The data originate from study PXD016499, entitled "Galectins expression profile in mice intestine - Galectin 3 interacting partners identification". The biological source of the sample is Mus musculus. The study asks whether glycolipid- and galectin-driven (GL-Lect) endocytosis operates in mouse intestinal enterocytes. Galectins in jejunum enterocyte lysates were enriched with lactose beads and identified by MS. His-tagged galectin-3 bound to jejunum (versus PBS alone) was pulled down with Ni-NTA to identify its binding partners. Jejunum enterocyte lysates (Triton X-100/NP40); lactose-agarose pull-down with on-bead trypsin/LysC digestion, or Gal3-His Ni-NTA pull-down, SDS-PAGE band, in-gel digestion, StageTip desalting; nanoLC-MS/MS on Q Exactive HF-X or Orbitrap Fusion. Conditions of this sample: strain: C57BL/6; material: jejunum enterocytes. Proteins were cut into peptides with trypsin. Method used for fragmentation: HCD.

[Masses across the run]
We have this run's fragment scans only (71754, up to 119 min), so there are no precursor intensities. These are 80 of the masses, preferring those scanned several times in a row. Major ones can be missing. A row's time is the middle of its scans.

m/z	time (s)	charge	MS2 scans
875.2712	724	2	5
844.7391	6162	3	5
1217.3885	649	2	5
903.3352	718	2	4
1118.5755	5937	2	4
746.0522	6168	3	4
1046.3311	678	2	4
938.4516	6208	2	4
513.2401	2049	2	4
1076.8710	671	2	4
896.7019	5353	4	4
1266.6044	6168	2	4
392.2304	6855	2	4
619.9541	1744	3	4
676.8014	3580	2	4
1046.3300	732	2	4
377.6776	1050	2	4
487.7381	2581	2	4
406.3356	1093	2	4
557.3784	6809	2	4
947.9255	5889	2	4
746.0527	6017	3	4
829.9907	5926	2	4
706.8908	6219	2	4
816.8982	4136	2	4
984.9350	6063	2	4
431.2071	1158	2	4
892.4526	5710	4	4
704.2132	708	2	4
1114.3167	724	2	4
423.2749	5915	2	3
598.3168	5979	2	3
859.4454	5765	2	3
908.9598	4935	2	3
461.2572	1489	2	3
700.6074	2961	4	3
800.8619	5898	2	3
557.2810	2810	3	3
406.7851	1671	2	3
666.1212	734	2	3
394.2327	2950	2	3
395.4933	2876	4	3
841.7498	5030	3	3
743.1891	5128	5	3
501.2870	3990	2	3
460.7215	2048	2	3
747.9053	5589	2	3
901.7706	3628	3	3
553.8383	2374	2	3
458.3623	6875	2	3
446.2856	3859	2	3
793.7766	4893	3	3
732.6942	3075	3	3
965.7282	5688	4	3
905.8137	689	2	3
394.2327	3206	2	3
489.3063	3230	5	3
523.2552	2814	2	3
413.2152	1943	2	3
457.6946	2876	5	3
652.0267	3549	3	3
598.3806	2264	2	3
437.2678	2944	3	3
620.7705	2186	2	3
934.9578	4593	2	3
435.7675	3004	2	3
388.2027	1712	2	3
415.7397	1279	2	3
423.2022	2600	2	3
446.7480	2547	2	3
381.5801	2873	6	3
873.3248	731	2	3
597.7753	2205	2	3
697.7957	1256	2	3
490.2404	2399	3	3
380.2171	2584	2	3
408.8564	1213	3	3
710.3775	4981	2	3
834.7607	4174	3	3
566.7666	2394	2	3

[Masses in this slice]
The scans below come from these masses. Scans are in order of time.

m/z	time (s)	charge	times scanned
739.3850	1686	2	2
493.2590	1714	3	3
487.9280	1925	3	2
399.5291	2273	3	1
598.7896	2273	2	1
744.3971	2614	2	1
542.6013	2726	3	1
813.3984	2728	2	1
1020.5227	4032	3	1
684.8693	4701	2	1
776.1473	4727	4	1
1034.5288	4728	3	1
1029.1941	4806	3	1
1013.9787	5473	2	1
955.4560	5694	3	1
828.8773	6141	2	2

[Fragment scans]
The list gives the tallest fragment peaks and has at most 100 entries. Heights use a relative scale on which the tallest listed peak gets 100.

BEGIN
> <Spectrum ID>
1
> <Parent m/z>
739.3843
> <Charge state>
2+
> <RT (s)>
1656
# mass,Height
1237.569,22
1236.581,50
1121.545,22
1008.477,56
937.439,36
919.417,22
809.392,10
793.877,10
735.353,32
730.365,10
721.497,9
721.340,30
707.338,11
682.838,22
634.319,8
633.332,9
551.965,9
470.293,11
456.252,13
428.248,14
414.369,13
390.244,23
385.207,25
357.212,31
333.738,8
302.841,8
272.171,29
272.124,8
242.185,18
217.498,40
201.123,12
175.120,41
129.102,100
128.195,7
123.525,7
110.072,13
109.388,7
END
Top hit: IKDIAW(+15.99)TEDSKR
How sure: 90%
Next best: none
Explained peaks: {"y8": 1008.48, "y10": 1236.58, "y1": 175.12, "y7": 937.44, "y6": 735.35, "b3": 357.21, "y3": 390.24, "y9": 1121.55, "y7-H2O": 919.42, "y11 2+": 682.84, "b2": 242.19, "int(KDIA)": 428.25, "b4": 470.29, "y5": 634.32}

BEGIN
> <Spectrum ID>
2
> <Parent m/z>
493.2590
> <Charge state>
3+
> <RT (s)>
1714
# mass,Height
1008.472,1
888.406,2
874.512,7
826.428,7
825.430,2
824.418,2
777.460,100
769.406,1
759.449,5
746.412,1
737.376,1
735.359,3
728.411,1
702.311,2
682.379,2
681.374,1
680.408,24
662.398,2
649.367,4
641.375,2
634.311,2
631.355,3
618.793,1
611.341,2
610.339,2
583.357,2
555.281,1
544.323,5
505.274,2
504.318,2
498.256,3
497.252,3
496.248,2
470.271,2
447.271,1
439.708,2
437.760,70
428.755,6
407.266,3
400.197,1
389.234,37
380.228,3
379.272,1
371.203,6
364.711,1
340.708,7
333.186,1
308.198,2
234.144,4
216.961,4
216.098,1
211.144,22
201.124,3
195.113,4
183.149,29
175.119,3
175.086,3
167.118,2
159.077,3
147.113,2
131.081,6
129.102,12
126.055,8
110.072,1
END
Top hit: IKDIAW(+15.99)TEDSKR
How sure: 40%
Next best: none
Explained peaks: {"y6": 735.36, "y1": 175.12, "y4": 505.27, "y5": 634.31, "y8": 1008.47, "y10 2+": 618.79}

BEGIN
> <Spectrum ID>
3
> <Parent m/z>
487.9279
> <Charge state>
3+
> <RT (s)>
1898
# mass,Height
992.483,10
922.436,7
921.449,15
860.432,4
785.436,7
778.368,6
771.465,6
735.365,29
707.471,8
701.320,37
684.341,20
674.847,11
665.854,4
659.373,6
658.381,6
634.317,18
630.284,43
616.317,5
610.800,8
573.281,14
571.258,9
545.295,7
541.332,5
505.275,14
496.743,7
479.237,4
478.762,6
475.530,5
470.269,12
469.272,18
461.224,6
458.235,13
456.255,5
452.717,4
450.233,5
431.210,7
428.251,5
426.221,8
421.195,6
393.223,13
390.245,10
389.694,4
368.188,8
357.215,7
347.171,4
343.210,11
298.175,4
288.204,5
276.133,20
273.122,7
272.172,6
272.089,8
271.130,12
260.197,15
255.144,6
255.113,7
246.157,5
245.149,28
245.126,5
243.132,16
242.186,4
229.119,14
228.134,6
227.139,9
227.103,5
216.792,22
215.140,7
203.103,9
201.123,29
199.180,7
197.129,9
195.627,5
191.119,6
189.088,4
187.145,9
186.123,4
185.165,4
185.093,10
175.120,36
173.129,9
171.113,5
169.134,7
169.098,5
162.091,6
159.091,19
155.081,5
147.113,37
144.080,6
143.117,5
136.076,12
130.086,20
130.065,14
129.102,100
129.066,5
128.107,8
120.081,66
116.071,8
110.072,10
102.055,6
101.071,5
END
Relative to scan 1, this peptide measures about 15.99 Da lighter. The peaks in common include scan 1's b2, b3, y1, y3, y5 and y6. Moved by the same mass, divided by the ion's charge: scan 1's y7 to 921.45, y8 to 992.48, y11 2+ to 674.85.
Top hit: IKDIAWTEDSKR
How sure: 99%
Next best: none
Explained peaks: {"y1": 175.12, "y6": 735.37, "imm W": 159.09, "y5": 634.32, "y7": 921.45, "y4": 505.28, "y11 2+": 674.85, "y3": 390.25, "y8": 992.48, "b4-NH3 2+": 227.14, "y10 2+": 610.80, "y6 2+": 368.19, "y8 2+": 496.74, "b3": 357.22, "y7 2+": 461.22, "imm E": 102.06, "y5-H2O": 616.32, "b5": 541.33, "y11 3+": 450.23, "y3 2+": 195.63, "y7-NH3 2+": 452.72, "b2": 242.19}

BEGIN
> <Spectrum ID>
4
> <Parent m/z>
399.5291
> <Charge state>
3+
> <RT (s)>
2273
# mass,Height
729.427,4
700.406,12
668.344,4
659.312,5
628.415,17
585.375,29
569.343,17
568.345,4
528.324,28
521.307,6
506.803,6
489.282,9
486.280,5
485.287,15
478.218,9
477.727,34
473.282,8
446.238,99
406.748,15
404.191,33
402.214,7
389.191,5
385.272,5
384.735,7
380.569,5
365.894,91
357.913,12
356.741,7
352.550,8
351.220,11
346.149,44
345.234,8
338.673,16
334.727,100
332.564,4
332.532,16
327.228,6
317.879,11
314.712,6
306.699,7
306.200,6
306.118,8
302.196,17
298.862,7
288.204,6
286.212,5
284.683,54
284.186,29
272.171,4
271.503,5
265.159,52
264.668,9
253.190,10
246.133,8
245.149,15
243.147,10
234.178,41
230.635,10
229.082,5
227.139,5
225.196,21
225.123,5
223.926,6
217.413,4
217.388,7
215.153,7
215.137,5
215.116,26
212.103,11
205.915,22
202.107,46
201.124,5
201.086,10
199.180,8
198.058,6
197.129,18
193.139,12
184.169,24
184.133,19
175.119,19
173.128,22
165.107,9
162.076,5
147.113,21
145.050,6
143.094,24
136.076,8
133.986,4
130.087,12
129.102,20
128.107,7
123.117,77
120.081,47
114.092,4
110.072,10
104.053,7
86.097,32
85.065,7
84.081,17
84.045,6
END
Top hit: ELFMTDRER
How sure: 90%
Next best: none
Explained peaks: {"imm F": 120.08, "y7 2+": 477.73, "y6 2+": 404.19, "imm L/I": 86.10, "y1": 175.12, "y5 2+": 338.67, "y3 2+": 230.64, "imm M": 104.05, "imm E-H2O": 84.05, "b2-H2O": 225.12, "y5-NH3": 659.31, "a2": 215.14}

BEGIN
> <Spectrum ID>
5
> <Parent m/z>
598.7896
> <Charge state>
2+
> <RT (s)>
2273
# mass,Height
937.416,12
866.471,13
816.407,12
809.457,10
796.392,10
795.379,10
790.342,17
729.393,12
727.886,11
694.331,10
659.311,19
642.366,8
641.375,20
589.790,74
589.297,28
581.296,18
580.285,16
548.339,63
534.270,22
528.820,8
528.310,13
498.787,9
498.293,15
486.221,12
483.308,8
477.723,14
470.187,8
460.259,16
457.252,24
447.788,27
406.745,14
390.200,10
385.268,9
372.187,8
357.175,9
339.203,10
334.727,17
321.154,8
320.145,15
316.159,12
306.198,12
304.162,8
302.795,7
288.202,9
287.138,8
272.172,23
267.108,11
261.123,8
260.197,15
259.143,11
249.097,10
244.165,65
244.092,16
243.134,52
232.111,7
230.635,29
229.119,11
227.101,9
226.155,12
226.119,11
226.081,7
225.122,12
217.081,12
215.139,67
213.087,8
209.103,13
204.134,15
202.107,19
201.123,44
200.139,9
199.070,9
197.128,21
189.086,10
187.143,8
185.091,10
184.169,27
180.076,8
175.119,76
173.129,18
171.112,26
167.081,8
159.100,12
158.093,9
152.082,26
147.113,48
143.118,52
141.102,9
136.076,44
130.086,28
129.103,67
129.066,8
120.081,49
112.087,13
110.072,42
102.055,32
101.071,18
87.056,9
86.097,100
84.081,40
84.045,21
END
Top hit: ELFMTDRER
How sure: 99%
Next best: none
Explained peaks: {"imm L/I": 86.10, "y1": 175.12, "prec-H2O 2+": 589.79, "a2": 215.14, "b2": 243.13, "imm F": 120.08, "a1": 102.06, "y8 2+": 534.27, "imm E-H2O": 84.05, "y5-NH3": 659.31, "y6-NH3": 790.34, "y3": 460.26, "y7 2+": 477.72, "imm R-NH3": 112.09, "b2-H2O": 225.12, "y7-NH3": 937.42, "b3": 390.20, "y1-NH3": 158.09, "y2": 304.16, "b3-H2O": 372.19, "y2-NH3": 287.14}

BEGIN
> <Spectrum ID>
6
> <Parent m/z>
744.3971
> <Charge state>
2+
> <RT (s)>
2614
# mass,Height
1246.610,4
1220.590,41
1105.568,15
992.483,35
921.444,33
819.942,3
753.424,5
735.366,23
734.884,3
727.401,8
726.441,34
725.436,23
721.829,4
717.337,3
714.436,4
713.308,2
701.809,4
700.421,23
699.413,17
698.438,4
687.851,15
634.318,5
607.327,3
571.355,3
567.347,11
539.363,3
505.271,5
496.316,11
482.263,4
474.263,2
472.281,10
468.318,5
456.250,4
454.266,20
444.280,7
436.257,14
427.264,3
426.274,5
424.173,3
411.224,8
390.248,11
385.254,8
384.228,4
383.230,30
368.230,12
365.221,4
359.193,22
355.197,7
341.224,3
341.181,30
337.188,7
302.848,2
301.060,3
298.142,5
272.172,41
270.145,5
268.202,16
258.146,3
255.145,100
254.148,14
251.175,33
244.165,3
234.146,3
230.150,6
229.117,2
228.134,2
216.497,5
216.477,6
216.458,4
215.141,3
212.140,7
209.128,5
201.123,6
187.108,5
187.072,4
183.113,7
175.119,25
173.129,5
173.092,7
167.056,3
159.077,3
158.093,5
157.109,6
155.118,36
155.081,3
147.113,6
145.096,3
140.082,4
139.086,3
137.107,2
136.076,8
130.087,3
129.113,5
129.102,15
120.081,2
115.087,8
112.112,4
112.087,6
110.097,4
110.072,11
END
Relative to scan 3, the neutral mass is about 26.02 Da heavier. Shared peaks include that scan's y1, y3, y4, y5, y6, y7 and y8. Moved by the same mass: that scan's b2 to 268.20, b3 to 383.23, b5 to 567.35.
Top hit: (+26.02)-IKDIAWTEDSKR
How sure: 50%
Next best: none
Explained peaks: {"y10": 1220.59, "y8": 992.48, "b2-NH3": 251.18, "y7": 921.44, "b3": 383.23, "y1": 175.12, "y6": 735.37, "a6": 725.44, "b2": 268.20, "y9": 1105.57, "y3": 390.25, "b5": 567.35, "b4": 496.32, "imm R-NH3": 112.09, "y1-H2O": 157.11, "b6": 753.42, "a4": 468.32, "imm R": 129.11, "y1-NH3": 158.09, "y5": 634.32, "y4": 505.27, "a1": 112.11, "b3-H2O": 365.22}

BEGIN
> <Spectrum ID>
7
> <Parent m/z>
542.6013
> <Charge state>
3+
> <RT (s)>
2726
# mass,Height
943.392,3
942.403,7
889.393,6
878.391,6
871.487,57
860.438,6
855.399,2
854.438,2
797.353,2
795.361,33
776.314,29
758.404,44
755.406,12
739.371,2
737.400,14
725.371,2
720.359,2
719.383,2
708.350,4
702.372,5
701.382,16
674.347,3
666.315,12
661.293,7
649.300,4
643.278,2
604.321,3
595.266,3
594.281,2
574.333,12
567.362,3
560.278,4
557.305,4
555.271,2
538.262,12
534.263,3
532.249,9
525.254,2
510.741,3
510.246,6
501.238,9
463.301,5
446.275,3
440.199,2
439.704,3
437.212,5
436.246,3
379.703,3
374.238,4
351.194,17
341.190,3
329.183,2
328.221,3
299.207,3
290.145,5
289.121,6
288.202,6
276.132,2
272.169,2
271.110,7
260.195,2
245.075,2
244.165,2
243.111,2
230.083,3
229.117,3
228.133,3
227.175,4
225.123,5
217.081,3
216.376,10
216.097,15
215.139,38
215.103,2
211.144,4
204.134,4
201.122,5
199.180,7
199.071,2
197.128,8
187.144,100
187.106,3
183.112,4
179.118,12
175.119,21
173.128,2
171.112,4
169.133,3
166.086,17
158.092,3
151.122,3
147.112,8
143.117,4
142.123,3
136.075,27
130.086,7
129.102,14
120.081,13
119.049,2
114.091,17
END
Top hit: KAVFQYIDENQDR
How sure: 99%
Next best: none
Explained peaks: {"y6": 776.31, "imm Y": 136.08, "y1": 175.12, "b6": 737.40, "imm F": 120.08, "b5": 574.33, "y4": 532.25, "y5": 661.29, "y7": 889.39, "y2": 290.15, "b5-NH3": 557.31, "b2-NH3": 183.11, "y1-NH3": 158.09, "b4": 446.28, "b3": 299.21, "b6-H2O": 719.38, "y5-H2O": 643.28}

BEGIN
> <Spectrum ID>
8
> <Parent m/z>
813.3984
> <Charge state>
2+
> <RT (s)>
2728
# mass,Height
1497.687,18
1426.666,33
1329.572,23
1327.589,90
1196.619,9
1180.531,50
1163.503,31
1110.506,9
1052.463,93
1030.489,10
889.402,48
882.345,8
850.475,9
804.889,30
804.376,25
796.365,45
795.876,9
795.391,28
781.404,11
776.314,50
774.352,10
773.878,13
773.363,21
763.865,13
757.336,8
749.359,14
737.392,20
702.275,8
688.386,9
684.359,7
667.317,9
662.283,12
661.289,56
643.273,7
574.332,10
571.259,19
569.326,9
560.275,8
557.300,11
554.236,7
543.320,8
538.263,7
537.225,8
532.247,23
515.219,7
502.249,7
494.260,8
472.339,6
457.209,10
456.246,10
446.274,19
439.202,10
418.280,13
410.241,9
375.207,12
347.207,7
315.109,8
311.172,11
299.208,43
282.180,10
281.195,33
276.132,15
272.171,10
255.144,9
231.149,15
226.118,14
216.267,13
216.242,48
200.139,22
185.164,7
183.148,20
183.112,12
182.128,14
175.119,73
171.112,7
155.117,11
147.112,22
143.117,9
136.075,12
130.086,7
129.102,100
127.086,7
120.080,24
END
The same neutral mass as scan 7, in a different charge state and at about the same time. Shared peaks include scan 7's b4, b5, b6, y1, y4, y5, y6 and y7.
Top hit: KAVFQYIDENQDR
How sure: 99%
Next best: none
Explained peaks: {"y8": 1052.46, "y10": 1327.59, "y1": 175.12, "y5": 661.29, "y9": 1180.53, "y6": 776.31, "y7": 889.40, "b3": 299.21, "b3-H2O": 281.20, "y11": 1426.67, "y9-NH3": 1163.50, "prec-NH3 2+": 804.89, "imm F": 120.08, "y4": 532.25, "b2": 200.14, "b6": 737.39, "b4": 446.27, "y12": 1497.69, "int(FQ)": 276.13, "b2-H2O": 182.13, "y12 2+": 749.36, "a4": 418.28, "imm Y": 136.08, "b2-NH3": 183.11, "b5-NH3": 557.30, "b5": 574.33, "b3-NH3": 282.18, "int(AV-CO)": 143.12, "b7": 850.48, "y5-H2O": 643.27, "y4-NH3": 515.22, "int(AV)": 171.11, "int(VFQY)": 538.26}

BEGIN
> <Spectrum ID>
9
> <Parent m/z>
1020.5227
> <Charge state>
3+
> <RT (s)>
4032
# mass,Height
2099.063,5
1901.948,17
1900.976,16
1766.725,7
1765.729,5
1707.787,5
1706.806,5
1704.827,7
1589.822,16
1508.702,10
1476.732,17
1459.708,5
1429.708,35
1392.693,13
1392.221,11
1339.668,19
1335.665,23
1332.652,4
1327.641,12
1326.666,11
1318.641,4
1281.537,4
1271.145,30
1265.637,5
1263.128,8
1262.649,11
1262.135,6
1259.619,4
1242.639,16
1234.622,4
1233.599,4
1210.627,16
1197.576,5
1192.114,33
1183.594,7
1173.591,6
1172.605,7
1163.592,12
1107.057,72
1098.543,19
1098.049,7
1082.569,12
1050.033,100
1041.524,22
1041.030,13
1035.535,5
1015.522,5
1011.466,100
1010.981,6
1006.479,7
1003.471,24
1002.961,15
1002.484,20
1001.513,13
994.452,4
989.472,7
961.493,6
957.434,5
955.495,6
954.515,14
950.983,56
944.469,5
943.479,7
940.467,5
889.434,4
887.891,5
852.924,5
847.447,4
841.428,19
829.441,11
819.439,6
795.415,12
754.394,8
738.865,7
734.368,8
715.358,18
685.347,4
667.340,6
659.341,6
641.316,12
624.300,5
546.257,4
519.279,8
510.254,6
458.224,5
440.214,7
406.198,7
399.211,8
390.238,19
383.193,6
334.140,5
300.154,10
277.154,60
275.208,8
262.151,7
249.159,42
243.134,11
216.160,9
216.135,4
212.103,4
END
Top hit: LYLEGTGINPTPVDLHEQQLSLNQHSR
How sure: 99%
Next best: none
Explained peaks: {"y18 2+": 1050.03, "y19 2+": 1107.06, "b2": 277.15, "y16 2+": 950.98, "a2": 249.16, "y21 2+": 1192.11, "y23 2+": 1271.15, "y24 2+": 1335.67, "b10-NH3": 1041.52, "b3": 390.24, "y7": 841.43, "y11": 1339.67, "y19-NH3 2+": 1098.54, "y12": 1476.73, "y13": 1589.82, "y10": 1210.63, "y22 2+": 1242.64, "y16": 1900.98, "y8": 954.52, "y18-H2O 2+": 1041.03, "y17 2+": 1001.51, "y5": 641.32, "y20 2+": 1163.59, "y13 2+": 795.42, "y9": 1082.57, "int(LE)": 243.13, "y23-NH3 2+": 1262.65, "b8-H2O": 829.44, "y24-H2O 2+": 1326.67, "y25 2+": 1392.22, "int(LEG)": 300.15, "b4": 519.28, "y3": 399.21, "y6": 754.39, "b7": 734.37, "y19-H2O 2+": 1098.05, "y2": 262.15, "int(YLE)": 406.20, "y12 2+": 738.87, "b9-H2O": 943.48, "y21-NH3 2+": 1183.59, "y14": 1704.83, "b6-H2O": 659.34, "int(PTPVD)": 510.25, "b9": 961.49, "y23-H2O 2+": 1262.14, "b9-NH3": 944.47, "y18": 2099.06, "y14 2+": 852.92, "y12-NH3": 1459.71, "int(NP)": 212.10, "b8": 847.45}

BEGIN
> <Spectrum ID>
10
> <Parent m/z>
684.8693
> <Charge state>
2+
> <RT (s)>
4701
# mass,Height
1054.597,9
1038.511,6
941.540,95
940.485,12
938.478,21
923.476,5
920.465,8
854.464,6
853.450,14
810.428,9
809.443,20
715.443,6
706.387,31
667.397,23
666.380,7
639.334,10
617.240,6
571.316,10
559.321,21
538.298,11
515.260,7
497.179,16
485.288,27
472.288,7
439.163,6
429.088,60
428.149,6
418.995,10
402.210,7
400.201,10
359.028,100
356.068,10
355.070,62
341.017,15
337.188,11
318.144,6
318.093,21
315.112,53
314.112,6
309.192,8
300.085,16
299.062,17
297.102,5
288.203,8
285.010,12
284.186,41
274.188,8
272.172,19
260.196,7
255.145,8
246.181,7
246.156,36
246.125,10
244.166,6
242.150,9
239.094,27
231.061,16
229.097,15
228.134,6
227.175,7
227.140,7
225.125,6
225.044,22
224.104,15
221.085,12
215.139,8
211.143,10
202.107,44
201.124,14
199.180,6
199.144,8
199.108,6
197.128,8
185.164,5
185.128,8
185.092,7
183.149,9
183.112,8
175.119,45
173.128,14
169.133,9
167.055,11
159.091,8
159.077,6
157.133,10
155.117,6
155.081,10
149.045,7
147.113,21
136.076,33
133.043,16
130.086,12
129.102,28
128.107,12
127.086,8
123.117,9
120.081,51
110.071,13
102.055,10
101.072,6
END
Top hit: GPC(+57.02)LPELLSNIR
How sure: 90%
Next best: none
Explained peaks: {"y8": 941.54, "b3": 315.11, "y1": 175.12, "imm C(cam)": 133.04, "imm E": 102.06, "b2": 155.08, "a2": 127.09, "y2": 288.20, "y6": 715.44, "b3-H2O": 297.10}

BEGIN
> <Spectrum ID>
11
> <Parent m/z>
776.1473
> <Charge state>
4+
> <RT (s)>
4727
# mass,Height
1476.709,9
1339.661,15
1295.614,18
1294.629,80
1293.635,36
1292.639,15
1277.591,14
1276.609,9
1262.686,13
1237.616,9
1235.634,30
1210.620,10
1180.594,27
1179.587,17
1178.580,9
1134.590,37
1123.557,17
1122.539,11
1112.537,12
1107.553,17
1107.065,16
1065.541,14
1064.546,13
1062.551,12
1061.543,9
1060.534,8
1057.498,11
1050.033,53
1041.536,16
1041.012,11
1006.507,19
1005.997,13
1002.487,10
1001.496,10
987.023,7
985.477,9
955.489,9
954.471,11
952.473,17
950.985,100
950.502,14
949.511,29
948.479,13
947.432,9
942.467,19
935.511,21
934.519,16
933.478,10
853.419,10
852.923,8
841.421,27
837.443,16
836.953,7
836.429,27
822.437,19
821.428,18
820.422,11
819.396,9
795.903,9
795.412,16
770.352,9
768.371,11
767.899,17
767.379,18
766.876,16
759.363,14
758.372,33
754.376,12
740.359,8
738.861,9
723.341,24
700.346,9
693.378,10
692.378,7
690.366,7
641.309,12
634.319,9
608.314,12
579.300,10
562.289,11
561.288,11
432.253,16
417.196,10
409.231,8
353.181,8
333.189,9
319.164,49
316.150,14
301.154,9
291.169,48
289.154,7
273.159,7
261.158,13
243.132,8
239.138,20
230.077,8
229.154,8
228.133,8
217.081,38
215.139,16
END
Relative to scan 9, the neutral mass is about 42.01 Da heavier. Shared peaks include that scan's y12, y12 2+, y13 2+, y14 2+, y16 2+, y17 2+, y18 2+ and y19 2+. Moved by the same mass: that scan's b2 to 319.16, b3 to 432.25, b4 to 561.29.
Top hit: (+42.01)-LYLEGTGINPTPVDLHEQQLSLNQHSR
How sure: 85%
Next best: none
Explained peaks: {"y16 2+": 950.99, "y18 2+": 1050.03, "b2": 319.16, "a2": 291.17, "b7-H2O": 758.37, "y7": 841.42, "y16-NH3 2+": 942.47, "y19 2+": 1107.07, "y18-NH3 2+": 1041.54, "y13 2+": 795.41, "b3": 432.25, "y11": 1339.66, "y9-NH3": 1065.54, "y9-H2O": 1064.55, "y5": 641.31, "y6": 754.38, "b20-NH3 2+": 1122.54, "b4": 561.29, "y18-H2O 2+": 1041.01, "y17 2+": 1001.50, "y10": 1210.62, "y14 2+ 13C": 853.42, "y16 3+": 634.32, "b9-H2O": 985.48, "b2-H2O": 301.15, "y18 3+": 700.35, "y12 2+": 738.86, "y12": 1476.71, "y14 2+": 852.92}

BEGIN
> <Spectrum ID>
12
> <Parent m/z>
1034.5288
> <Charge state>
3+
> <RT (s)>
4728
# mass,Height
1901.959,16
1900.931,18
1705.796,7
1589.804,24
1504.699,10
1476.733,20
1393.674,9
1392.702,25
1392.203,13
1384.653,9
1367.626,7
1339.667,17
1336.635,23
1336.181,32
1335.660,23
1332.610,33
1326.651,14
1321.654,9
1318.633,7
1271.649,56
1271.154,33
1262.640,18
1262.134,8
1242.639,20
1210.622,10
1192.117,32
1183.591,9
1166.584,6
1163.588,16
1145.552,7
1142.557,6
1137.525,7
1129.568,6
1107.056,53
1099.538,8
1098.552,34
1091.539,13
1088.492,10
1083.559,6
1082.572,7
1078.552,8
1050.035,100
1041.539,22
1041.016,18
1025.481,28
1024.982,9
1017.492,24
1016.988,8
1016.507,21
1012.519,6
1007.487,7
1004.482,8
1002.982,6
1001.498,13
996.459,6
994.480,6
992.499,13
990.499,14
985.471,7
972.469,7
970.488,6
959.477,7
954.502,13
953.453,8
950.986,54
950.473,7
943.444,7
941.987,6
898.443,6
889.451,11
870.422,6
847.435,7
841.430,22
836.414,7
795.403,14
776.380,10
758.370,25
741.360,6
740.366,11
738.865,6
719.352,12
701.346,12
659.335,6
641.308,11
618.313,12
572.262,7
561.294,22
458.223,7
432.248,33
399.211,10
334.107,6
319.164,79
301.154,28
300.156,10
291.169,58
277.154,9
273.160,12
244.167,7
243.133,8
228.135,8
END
Same neutral mass as scan 11, in a different charge state and at about the same time. Shared peaks include that scan's y11, y12, y12 2+, y13 2+, y16 2+, y17 2+, y18 2+ and y19 2+.
Top hit: (+42.01)-LYLEGTGINPTPVDLHEQQLSLNQHSR
How sure: 85%
Next best: none
Explained peaks: {"y18 2+": 1050.04, "b2": 319.16, "a2": 291.17, "y23 2+ 13C": 1271.65, "y16 2+": 950.99, "y19 2+": 1107.06, "y19-NH3 2+": 1098.55, "b3": 432.25, "y23 2+": 1271.15, "y21 2+": 1192.12, "b2-H2O": 301.15, "b7-H2O": 758.37, "y25 2+ 13C": 1392.70, "y13": 1589.80, "y24 2+": 1335.66, "y18-NH3 2+": 1041.54, "y7": 841.43, "b4": 561.29, "y22 2+": 1242.64, "y12": 1476.73, "y16": 1900.93, "y23-NH3 2+": 1262.64, "y18-H2O 2+": 1041.02, "y11": 1339.67, "y20 2+": 1163.59, "y13 2+": 795.40, "y24-H2O 2+": 1326.65, "y25 2+": 1392.20, "y8": 954.50, "y17 2+": 1001.50, "y17-H2O 2+": 992.50, "b6-H2O": 701.35, "b6": 719.35, "b5": 618.31, "y5": 641.31, "b8": 889.45, "b7": 776.38, "int(LEG)": 300.16, "y10": 1210.62, "y3": 399.21, "b11-H2O": 1183.59, "int(YL)": 277.15, "y11-H2O": 1321.65, "y23-H2O 2+": 1262.13, "int(IN)": 228.14, "int(LE)": 243.13, "y9": 1082.57, "y12 2+": 738.87, "y16-H2O 2+": 941.99}

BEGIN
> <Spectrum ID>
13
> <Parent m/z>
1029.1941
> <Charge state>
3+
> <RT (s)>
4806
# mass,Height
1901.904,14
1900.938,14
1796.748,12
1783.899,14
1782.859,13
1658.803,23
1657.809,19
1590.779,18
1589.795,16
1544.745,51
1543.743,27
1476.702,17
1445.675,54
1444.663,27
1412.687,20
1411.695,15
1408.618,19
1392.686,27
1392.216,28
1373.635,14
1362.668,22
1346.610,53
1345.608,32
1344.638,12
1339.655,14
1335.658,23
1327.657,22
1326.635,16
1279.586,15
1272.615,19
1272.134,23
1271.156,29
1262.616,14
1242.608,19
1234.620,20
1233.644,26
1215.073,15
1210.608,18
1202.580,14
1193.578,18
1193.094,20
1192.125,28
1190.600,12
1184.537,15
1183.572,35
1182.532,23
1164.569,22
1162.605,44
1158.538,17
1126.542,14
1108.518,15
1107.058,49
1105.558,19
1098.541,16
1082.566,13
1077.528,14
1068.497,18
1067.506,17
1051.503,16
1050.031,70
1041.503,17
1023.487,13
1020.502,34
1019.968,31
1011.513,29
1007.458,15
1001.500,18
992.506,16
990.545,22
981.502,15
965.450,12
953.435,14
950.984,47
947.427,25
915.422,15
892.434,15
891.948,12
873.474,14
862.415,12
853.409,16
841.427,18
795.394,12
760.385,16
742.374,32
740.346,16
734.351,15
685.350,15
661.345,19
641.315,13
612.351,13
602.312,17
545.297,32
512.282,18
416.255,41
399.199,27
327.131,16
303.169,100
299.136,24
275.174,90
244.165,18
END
Relative to scan 9, this peptide measures about 26.01 Da heavier. The peaks in common include scan 9's y16 2+, y17 2+, y18 2+, y19 2+, y21 2+, y23 2+, y24 2+ and y25 2+. Moved by the same mass: that scan's b2 to 303.17, b3 to 416.26, b4 to 545.30, b7 to 760.39, b8 to 873.47.
Top hit: (+26.02)-LYLEGTGINPTPVDLHEQQLSLNQHSR
How sure: 90%
Next best: none
Explained peaks: {"b2": 303.17, "a2": 275.17, "y18 2+": 1050.03, "y19 2+": 1107.06, "y16 2+": 950.98, "b3": 416.26, "b7-H2O": 742.37, "b4": 545.30, "y23 2+": 1271.16, "y25 2+": 1392.22, "y21 2+": 1192.13, "y22-H2O 2+": 1233.64, "y24 2+": 1335.66, "y11-H2O 2+": 661.35, "y22 2+": 1242.61, "y17 2+": 1001.50, "y10": 1210.61, "y7": 841.43, "b5": 602.31, "y18-NH3 2+": 1041.50, "y12": 1476.70, "y19-NH3 2+": 1098.54, "y24-H2O 2+": 1326.64, "y17-H2O 2+": 992.51, "b7": 760.39, "y13": 1589.80, "b6-H2O": 685.35, "y11": 1339.66, "y16": 1900.94, "b8": 873.47, "y23-NH3 2+": 1262.62, "y5": 641.32, "y9": 1082.57}

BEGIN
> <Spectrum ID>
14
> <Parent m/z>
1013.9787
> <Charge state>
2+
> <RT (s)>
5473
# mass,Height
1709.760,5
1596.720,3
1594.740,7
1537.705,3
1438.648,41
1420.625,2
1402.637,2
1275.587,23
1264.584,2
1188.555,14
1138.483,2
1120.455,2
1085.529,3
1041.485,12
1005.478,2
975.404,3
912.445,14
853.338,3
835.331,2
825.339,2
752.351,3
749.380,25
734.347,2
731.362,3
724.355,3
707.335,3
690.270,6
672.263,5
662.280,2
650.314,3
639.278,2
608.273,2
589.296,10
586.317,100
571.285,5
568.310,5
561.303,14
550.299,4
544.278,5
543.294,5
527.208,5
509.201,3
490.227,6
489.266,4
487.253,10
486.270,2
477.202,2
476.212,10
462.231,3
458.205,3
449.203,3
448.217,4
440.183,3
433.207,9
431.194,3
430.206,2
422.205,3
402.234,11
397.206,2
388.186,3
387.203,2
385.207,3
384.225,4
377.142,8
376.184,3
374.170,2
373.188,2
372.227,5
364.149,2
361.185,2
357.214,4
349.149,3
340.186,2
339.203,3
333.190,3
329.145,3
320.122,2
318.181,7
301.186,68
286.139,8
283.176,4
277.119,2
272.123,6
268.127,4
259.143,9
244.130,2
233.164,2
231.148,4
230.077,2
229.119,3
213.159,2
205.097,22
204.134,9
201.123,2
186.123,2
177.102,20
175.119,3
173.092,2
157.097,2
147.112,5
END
Top hit: GFLDGVYSFEYYPSTPGK
How sure: 99%
Next best: none
Explained peaks: {"y6": 586.32, "y3": 301.19, "y12": 1438.65, "y7": 749.38, "y11": 1275.59, "b2": 205.10, "a2": 177.10, "y10": 1188.56, "y8": 912.45, "a6": 561.30, "y9": 1041.49, "y4": 402.23, "b6": 589.30, "y2": 204.13, "b4": 433.21, "int(LDG)": 286.14, "b3": 318.18, "y14": 1594.74, "int(DGV)": 272.12, "b5": 490.23, "int(YSFE)": 527.21, "y6-H2O": 568.31, "y15": 1709.76, "y1": 147.11, "b6-H2O": 571.29, "y3-H2O": 283.18, "y4-H2O": 384.23, "y5": 489.27, "int(YPST)": 449.20, "y13": 1537.71, "int(LD)": 229.12, "int(FEY)": 440.18, "a5": 462.23, "int(FLD)": 376.18, "y4-NH3": 385.21, "int(SFE)": 364.15, "b7-H2O": 734.35, "int(LD-CO)": 201.12, "int(FE)": 277.12, "int(GV)": 157.10, "y2-H2O": 186.12}

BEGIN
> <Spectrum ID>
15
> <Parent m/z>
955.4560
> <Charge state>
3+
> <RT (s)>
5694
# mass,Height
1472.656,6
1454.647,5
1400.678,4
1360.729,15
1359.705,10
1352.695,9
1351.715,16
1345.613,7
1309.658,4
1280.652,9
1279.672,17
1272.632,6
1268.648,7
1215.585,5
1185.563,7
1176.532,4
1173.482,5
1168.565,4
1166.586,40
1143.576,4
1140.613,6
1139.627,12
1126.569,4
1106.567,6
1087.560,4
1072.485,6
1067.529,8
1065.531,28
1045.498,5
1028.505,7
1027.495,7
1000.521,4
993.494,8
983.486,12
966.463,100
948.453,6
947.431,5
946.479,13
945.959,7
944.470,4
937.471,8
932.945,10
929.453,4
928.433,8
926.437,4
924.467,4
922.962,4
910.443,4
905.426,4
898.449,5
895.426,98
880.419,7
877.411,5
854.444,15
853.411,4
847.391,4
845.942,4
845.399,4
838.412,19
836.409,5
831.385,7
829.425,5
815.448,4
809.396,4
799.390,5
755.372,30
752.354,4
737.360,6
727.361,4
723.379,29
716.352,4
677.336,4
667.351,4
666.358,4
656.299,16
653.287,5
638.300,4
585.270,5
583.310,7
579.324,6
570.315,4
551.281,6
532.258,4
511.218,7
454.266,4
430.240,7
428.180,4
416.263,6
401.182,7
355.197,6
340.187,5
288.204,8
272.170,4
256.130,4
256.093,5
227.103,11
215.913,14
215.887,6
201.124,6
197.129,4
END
Top hit: not identified

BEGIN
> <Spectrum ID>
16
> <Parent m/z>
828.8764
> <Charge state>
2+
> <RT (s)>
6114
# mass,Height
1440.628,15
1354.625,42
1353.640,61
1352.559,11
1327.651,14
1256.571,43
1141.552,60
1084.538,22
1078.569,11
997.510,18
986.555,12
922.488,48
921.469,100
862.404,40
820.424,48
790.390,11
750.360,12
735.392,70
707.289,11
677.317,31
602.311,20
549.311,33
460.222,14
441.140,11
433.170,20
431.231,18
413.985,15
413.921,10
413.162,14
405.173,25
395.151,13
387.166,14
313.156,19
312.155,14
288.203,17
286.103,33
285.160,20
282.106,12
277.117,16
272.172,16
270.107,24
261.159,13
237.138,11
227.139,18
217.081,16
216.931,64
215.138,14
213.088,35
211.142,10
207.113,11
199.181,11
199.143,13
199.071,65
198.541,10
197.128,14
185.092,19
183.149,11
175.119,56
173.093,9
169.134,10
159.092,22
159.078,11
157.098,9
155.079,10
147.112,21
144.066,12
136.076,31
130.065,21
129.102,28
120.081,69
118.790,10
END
Top hit: DTSPDGYWWNFLR
How sure: 99%
Next best: none
Explained peaks: {"y6": 921.47, "y5": 735.39, "imm F": 120.08, "b2-H2O": 199.07, "y10": 1353.64, "y8": 1141.55, "y1": 175.12, "y9": 1256.57, "int(PD)": 213.09, "b3-H2O": 286.10, "y4": 549.31, "imm Y": 136.08, "y10 2+": 677.32, "int(PDG)": 270.11, "y7": 1084.54, "imm W": 159.09, "int(PDGY)": 433.17, "int(SP)": 185.09, "y2": 288.20, "b2": 217.08, "int(FL)": 261.16, "int(SP-CO)": 157.10}

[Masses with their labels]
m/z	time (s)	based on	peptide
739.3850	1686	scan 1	IKDIAW(+15.99)TEDSKR
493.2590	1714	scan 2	IKDIAW(+15.99)TEDSKR (only a guess)
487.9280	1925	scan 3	IKDIAWTEDSKR
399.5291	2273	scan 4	ELFMTDRER
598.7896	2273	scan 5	ELFMTDRER
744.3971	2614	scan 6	(+26.02)-IKDIAWTEDSKR (uncertain)
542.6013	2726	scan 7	KAVFQYIDENQDR
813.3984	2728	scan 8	KAVFQYIDENQDR
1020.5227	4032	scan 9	LYLEGTGINPTPVDLHEQQLSLNQHSR
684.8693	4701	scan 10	GPC(+57.02)LPELLSNIR
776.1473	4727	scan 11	(+42.01)-LYLEGTGINPTPVDLHEQQLSLNQHSR
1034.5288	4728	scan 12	(+42.01)-LYLEGTGINPTPVDLHEQQLSLNQHSR
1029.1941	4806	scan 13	(+26.02)-LYLEGTGINPTPVDLHEQQLSLNQHSR
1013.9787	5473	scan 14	GFLDGVYSFEYYPSTPGK
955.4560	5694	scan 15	no label
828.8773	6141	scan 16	DTSPDGYWWNFLR